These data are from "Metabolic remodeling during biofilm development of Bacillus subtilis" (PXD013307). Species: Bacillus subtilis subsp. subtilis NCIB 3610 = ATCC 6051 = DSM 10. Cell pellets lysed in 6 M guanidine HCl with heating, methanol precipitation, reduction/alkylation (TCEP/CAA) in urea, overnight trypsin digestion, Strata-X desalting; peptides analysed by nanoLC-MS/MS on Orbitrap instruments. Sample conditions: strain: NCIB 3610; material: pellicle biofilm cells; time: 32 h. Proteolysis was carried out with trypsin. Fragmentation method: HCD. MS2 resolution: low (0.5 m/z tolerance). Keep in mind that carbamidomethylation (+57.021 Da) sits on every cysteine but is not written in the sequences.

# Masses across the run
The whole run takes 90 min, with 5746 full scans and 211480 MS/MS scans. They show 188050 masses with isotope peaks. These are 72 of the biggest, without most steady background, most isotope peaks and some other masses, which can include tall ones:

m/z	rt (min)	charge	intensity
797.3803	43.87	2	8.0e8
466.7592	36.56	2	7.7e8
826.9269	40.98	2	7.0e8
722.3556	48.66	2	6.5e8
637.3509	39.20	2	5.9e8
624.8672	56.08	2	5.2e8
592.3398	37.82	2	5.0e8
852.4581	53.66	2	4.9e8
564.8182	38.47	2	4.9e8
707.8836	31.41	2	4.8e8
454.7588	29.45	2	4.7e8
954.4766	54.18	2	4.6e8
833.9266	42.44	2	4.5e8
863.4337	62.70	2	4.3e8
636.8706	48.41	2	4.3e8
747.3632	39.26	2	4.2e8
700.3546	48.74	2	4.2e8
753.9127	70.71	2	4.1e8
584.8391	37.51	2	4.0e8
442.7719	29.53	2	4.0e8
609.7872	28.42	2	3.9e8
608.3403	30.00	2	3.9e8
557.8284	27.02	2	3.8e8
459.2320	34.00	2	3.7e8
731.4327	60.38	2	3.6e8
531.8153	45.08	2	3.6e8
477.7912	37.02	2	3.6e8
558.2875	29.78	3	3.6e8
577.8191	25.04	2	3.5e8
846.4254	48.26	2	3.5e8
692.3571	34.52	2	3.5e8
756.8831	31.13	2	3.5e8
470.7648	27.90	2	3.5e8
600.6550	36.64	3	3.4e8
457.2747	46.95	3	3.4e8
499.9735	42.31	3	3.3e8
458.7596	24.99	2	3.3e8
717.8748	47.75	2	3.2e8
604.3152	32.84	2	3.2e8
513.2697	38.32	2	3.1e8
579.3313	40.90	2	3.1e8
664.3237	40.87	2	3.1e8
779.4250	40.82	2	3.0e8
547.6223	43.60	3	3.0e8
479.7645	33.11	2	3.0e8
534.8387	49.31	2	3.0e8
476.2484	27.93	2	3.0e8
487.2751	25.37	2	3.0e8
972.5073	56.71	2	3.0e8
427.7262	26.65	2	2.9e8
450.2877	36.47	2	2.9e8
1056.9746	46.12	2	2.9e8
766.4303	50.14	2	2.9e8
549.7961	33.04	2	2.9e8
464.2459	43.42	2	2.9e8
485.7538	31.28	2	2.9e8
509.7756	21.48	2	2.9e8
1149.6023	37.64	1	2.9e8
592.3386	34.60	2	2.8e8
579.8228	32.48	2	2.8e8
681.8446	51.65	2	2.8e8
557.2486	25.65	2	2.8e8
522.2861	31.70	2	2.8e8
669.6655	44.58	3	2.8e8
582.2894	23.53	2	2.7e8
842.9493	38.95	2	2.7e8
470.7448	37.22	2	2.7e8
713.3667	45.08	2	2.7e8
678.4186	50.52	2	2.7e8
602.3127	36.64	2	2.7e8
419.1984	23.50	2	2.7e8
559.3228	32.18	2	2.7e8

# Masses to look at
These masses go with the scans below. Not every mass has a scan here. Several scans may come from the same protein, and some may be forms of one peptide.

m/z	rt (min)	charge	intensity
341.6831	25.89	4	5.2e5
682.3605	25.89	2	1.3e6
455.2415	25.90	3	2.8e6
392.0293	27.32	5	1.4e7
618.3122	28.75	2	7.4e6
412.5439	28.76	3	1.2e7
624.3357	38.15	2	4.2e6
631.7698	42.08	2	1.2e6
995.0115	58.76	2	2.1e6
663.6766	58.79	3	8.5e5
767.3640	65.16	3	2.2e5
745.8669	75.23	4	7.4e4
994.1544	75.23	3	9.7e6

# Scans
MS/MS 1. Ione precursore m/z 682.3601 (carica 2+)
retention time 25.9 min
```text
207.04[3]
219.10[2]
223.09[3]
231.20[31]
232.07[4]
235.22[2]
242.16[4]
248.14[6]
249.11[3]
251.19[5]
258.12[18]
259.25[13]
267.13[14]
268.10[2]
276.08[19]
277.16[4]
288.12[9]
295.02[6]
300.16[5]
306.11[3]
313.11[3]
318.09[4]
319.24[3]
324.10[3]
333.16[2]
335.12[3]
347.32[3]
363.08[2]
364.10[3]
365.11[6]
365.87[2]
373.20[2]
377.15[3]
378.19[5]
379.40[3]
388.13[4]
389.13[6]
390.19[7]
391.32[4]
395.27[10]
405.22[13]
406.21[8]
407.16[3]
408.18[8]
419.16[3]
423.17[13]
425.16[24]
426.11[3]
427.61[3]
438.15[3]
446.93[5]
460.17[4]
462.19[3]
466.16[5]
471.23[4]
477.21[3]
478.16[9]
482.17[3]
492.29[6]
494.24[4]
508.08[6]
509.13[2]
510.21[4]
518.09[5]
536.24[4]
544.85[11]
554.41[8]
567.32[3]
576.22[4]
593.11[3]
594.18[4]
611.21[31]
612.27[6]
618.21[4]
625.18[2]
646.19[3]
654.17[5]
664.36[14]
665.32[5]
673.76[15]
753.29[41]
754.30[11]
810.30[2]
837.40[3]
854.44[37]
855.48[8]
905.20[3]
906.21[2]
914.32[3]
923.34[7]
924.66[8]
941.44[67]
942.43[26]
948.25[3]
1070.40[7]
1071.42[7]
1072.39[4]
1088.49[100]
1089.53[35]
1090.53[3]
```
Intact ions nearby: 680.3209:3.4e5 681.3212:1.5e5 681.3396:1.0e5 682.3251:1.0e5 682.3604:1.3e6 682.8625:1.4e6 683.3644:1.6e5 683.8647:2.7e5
Identified fragments:
ion	m/z
y10	1088.49
y9	941.44
y7	753.29
y8	854.44
y10 iso1	1089.53
y5 or b5	611.21
y9 iso1	942.43
y3	425.16
b2	276.08
b2-18	258.12
b6-18 or y6-18	664.36
b3-18	405.22
b3	423.17
y7 iso1	754.30
y10^2	544.85
a3	395.27
y2	288.12
y8 iso1	855.48
y3-17	408.18
y9-18	923.34
a2	248.14
b4	510.21
y3 iso1	426.11
a4	482.17
b8	810.30
Best candidate: KFFSTAAGEHLR (prob. 99%)
Protein: AB hydrolase superfamily protein YdjP (ydjP, O34592)

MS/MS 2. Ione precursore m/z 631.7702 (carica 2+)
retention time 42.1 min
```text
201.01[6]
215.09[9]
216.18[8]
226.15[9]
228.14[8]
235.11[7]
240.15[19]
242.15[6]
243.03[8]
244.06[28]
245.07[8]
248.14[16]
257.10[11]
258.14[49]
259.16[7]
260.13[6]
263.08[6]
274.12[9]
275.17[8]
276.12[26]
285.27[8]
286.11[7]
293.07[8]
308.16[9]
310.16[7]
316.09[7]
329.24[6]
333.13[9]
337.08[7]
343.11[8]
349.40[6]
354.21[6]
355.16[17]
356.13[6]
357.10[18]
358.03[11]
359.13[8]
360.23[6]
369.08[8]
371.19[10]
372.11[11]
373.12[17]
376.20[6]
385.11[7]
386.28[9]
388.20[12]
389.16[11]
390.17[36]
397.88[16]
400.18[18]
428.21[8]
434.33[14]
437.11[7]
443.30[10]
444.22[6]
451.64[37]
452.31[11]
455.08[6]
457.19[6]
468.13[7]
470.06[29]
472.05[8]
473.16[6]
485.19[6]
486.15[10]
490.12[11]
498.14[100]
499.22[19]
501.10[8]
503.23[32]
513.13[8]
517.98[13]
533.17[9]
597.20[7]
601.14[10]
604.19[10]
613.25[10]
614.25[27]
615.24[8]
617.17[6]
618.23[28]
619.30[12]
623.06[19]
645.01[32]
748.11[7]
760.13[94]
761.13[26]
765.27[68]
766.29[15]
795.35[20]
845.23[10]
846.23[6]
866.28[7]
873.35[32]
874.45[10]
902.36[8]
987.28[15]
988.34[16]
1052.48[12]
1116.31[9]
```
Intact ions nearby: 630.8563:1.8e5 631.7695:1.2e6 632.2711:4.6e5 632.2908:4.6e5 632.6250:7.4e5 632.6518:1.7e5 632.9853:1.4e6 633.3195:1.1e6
Identified fragments: none
Best candidate: unassigned

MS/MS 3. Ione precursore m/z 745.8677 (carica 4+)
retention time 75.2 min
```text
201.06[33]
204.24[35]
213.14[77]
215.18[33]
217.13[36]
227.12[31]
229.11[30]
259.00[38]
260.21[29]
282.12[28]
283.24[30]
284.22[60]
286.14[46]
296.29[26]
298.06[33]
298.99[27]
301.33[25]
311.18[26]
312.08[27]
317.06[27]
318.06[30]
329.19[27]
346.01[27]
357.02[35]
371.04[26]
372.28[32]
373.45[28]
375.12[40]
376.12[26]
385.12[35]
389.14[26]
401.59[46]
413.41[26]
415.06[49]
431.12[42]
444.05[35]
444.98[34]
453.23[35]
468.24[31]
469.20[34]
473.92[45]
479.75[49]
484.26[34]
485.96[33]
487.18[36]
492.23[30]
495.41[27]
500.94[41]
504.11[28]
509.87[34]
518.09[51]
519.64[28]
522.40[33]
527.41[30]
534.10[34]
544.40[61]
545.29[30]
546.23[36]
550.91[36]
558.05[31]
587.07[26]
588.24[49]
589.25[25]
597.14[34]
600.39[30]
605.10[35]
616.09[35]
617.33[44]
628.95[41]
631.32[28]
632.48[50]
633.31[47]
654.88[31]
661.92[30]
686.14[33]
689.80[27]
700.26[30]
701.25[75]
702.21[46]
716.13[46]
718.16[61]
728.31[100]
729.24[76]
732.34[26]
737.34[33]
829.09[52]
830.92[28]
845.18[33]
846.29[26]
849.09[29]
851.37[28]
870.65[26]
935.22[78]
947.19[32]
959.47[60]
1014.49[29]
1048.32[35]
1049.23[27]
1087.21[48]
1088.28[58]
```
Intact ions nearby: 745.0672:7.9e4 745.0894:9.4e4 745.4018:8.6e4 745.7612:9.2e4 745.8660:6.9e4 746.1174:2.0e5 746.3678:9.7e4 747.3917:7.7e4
Identified fragments:
ion	m/z
y9	935.22
y7	701.25
b7	829.09
y6	588.24
b8^2	479.75
b9	1087.21
b6	716.13
y10	1048.32
y18^2	947.19
b18-18^2	1014.49
y3	317.06
b3	312.08
y10 iso1	1049.23
y14^2	732.34
Best candidate: SSHCPFLEEPDAFNSTLLSFLDGVIGK (prob. 99%)
Protein: AB hydrolase superfamily protein YdjP (ydjP, O34592)

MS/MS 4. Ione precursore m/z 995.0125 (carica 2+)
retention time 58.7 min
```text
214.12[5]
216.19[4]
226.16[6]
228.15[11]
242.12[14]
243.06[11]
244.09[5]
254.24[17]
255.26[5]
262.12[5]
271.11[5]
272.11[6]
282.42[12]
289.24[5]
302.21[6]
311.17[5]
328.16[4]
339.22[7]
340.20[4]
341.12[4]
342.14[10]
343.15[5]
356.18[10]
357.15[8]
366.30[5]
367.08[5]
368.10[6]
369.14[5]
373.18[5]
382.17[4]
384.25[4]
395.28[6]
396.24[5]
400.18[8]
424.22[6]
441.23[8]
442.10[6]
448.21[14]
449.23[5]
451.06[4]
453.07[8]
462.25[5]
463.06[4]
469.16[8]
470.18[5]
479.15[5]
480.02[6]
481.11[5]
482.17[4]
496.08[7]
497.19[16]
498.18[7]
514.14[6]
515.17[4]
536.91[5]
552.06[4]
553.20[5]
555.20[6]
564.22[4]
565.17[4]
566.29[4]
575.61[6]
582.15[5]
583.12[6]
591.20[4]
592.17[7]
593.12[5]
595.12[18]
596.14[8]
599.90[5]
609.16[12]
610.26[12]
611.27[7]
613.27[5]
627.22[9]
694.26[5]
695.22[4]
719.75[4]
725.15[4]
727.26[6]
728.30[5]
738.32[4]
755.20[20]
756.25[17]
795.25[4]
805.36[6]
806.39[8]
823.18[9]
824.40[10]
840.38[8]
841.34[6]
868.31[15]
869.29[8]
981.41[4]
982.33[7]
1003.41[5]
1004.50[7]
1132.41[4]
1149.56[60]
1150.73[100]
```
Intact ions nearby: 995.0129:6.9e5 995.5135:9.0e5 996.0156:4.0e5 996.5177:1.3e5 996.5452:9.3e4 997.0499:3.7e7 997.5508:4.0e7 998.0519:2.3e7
Identified fragments:
ion	m/z
y10	1149.56
y6	755.20
y5	595.12
b3-18	254.24
b5-17	497.19
y7	868.31
y4	448.21
b6-18	609.16
b8-17	823.18
b6	627.22
y5 iso1	596.14
y7 iso1	869.29
b4	400.18
b8	840.38
b5-17 iso1	498.18
b5-18	496.08
b5	514.14
b3	272.11
y2	262.12
y4 iso1	449.23
y10-17	1132.41
b4-18	382.17
y8	981.41
Best candidate: GTLQNINVPALLCFGEDK (prob. 99%)
Protein: AB hydrolase superfamily protein YdjP (ydjP, O34592)

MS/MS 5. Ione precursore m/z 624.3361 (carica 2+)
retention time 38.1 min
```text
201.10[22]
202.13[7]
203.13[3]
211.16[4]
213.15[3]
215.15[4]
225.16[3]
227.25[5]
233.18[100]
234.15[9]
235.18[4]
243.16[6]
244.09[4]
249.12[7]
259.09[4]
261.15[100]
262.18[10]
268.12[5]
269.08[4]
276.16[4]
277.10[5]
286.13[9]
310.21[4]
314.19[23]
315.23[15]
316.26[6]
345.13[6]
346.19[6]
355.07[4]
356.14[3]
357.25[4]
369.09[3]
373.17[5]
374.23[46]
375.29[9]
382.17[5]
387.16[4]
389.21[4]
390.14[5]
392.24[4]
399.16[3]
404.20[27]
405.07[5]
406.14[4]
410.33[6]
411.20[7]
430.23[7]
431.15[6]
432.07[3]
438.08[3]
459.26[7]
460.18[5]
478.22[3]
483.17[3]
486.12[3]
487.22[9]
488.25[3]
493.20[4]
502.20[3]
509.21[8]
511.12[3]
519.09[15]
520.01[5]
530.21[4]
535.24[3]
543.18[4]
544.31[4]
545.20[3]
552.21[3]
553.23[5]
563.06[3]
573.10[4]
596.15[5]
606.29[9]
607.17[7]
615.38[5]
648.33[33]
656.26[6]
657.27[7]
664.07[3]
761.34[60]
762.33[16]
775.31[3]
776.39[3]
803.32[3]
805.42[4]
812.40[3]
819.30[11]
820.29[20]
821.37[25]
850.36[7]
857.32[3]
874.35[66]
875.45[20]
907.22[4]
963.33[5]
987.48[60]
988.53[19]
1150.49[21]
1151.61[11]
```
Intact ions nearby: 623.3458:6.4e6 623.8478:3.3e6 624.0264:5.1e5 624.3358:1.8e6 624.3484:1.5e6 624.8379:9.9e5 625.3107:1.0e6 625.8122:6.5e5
Identified fragments:
ion	m/z
b2	261.15
a2	233.18
y7	874.35
y6	761.34
y8	987.48
b3	374.23
y5	648.33
y3	404.20
y9	1150.49
y7 iso1	875.45
y8 iso1	988.53
y6 iso1	762.33
y4	519.09
y9 iso1	1151.61
b4	487.22
b3 iso1	375.29
a4	459.26
a3	346.19
b2-18	243.16
y3 iso1	405.07
y4 iso1	520.01
y2	276.16
y3-17	387.16
y2-17	259.09
b4 iso1	488.25
y4-17	502.20
Best candidate: PYIILEDQTR (prob. 99%)
Protein: AB hydrolase superfamily protein YdjP (ydjP, O34592)

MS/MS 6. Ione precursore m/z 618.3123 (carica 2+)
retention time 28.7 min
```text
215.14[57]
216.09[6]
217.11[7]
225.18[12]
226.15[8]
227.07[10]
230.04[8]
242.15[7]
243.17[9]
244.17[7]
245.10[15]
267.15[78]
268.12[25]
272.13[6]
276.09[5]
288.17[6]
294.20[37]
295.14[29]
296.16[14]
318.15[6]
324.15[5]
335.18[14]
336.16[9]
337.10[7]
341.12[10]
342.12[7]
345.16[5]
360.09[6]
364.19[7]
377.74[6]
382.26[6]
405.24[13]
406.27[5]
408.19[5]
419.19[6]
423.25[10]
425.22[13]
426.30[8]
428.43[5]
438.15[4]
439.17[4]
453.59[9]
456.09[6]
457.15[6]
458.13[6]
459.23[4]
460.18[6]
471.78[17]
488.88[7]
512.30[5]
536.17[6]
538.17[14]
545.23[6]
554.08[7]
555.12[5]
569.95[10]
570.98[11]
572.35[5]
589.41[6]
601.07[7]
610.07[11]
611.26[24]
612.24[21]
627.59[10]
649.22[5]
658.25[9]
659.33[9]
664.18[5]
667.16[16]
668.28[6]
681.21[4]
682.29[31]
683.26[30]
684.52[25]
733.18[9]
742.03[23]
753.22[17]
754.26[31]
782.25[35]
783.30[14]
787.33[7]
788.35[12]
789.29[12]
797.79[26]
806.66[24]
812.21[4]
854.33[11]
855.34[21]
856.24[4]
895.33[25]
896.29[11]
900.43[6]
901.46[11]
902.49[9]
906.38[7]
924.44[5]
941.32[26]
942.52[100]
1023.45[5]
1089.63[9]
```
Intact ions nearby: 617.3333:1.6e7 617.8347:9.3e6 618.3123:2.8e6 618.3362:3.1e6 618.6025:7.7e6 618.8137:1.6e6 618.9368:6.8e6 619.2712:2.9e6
Against scan 1, the neutral mass is about 128.10 Da lighter. The peaks in common include scan 1's y2, y3, y7, y8 and y9. Shifted by that mass: scan 1's b4 to 382.26 (b3 here).
Identified fragments:
ion	m/z
a2	267.15
y6	682.29
y9	941.32
y5	611.26
y7	753.22
y3	425.22
y8	854.33
b3-18	364.19
y2	288.17
b3	382.26
y9-17	924.44
y3-17	408.19
Best candidate: FFSTAAGEHLR (prob. 99%)
Protein: AB hydrolase superfamily protein YdjP (ydjP, O34592)

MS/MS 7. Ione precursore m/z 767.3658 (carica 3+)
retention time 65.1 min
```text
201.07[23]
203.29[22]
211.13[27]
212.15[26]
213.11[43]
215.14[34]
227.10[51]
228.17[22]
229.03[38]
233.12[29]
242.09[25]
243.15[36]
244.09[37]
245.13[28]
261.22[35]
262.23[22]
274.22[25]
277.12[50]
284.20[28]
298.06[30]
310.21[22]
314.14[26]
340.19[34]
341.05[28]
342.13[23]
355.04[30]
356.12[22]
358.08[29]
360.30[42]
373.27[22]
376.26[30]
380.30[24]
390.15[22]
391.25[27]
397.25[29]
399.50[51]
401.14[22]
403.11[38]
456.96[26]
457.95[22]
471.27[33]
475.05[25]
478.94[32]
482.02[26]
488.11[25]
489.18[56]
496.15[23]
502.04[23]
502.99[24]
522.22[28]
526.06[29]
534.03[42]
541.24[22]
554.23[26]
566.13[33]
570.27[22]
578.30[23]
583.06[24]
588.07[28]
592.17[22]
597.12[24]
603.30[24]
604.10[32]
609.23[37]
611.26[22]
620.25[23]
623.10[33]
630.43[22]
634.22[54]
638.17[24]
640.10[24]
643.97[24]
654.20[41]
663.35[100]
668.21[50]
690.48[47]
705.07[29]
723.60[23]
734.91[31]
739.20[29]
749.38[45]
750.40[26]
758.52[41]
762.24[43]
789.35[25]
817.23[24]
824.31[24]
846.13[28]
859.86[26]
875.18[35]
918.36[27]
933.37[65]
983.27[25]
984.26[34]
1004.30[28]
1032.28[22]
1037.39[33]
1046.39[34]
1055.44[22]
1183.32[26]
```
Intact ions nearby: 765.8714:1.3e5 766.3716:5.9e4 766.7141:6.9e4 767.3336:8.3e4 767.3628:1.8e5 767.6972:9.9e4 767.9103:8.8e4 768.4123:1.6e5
Identified fragments: none
Best candidate: no confident match

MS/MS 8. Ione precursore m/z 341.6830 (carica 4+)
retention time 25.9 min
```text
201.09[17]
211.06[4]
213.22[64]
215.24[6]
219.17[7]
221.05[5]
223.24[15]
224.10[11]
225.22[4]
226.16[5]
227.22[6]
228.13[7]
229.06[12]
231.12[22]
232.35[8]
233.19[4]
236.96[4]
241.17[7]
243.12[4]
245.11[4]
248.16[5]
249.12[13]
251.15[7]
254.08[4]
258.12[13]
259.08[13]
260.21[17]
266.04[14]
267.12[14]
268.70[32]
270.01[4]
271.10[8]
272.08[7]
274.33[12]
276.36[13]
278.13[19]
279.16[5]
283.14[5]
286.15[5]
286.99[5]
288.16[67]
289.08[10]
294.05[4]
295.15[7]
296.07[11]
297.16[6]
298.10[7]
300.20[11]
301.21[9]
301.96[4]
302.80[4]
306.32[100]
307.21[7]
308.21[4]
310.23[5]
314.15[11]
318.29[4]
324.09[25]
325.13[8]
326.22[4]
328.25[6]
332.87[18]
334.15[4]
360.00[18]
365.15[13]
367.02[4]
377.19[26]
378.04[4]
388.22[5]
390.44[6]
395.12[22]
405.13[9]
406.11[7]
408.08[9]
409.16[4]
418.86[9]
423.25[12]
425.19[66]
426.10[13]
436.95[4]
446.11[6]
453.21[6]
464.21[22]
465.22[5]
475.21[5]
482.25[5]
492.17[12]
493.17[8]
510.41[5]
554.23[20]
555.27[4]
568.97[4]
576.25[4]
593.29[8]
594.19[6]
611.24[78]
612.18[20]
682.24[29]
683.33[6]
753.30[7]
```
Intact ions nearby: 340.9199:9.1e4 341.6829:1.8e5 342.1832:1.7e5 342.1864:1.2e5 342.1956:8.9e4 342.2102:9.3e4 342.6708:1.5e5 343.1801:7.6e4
Same neutral mass as scan 1, at another charge and at about the same time. The peaks in common include scan 1's b3, y2 and y3.
Identified fragments:
ion	m/z
b5^2 or y5^2	306.32
y5 or b5	611.24
y2	288.16
y3	425.19
y3^2	213.22
b6 or y6	682.24
y7^2 or b7^2	377.19
y4	554.23
y3 iso1	426.10
b2-18	258.12
b2-17	259.08
b4-18	492.17
b3	423.25
b3-18	405.13
b5-18 or y5-18	593.29
y2-17	271.10
y4 iso1	555.27
Best candidate: KFFSTAAGEHLR (prob. 99%)
Protein: AB hydrolase superfamily protein YdjP (ydjP, O34592)

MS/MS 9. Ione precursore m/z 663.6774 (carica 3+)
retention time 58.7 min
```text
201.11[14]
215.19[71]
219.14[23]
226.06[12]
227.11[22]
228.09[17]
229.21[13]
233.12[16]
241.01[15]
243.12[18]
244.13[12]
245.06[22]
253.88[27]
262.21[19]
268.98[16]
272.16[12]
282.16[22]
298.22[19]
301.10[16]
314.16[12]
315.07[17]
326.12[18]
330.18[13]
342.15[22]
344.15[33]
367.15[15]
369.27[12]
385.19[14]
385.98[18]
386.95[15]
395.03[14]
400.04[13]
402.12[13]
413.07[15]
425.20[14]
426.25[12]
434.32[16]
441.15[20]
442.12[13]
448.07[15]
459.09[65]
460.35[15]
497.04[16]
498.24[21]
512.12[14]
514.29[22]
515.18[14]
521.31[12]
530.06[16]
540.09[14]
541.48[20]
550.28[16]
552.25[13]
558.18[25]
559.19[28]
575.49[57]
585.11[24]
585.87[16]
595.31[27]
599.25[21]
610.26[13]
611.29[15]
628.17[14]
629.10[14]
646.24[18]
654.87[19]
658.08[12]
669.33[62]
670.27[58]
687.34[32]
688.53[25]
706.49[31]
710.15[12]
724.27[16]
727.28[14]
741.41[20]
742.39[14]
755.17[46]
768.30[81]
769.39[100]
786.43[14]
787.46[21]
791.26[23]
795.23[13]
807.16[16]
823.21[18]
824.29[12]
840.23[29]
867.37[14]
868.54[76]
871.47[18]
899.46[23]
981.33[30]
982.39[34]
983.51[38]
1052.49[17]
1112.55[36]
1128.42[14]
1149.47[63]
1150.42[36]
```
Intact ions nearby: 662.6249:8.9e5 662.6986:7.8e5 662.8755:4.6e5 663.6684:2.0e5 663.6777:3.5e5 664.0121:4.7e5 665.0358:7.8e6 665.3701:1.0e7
The same neutral mass as scan 4, in a different charge state and at about the same time. The peaks in common include scan 4's b8, y2, y4, y5, y6, y7, y8 and y10.
Identified fragments:
ion	m/z
y7	868.54
y10	1149.47
y10^2	575.49
y6	755.17
y10 iso1	1150.42
y8	981.33
b8	840.23
y5	595.31
b5	514.29
b7	741.41
y2	262.21
y9	1052.49
b7-17	724.27
y4	448.07
y14^2	795.23
b6-17	610.26
b4	400.04
b3	272.16
Best candidate: GTLQNINVPALLCFGEDK (prob. 99%)
Protein: AB hydrolase superfamily protein YdjP (ydjP, O34592)

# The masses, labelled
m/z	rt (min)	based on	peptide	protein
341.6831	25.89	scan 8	KFFSTAAGEHLR	ydjP
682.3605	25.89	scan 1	KFFSTAAGEHLR	ydjP
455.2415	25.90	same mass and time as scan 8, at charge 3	KFFSTAAGEHLR	ydjP
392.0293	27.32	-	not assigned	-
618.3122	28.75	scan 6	FFSTAAGEHLR	ydjP
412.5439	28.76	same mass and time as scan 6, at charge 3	FFSTAAGEHLR	ydjP
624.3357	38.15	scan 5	PYIILEDQTR	ydjP
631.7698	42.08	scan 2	not assigned	-
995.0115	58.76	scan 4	GTLQNINVPALLCFGEDK	ydjP
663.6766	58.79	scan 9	GTLQNINVPALLCFGEDK	ydjP
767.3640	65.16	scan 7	not assigned	-
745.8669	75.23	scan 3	SSHCPFLEEPDAFNSTLLSFLDGVIGK	ydjP
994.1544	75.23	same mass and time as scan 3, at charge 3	SSHCPFLEEPDAFNSTLLSFLDGVIGK	ydjP

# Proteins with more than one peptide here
- Scans 1, 3, 4, 5, 6, 8 and 9: 5 peptides of AB hydrolase superfamily protein YdjP (ydjP, O34592). These scans cover residues 2-11, 201-230 and 244-270 of its 271 residues.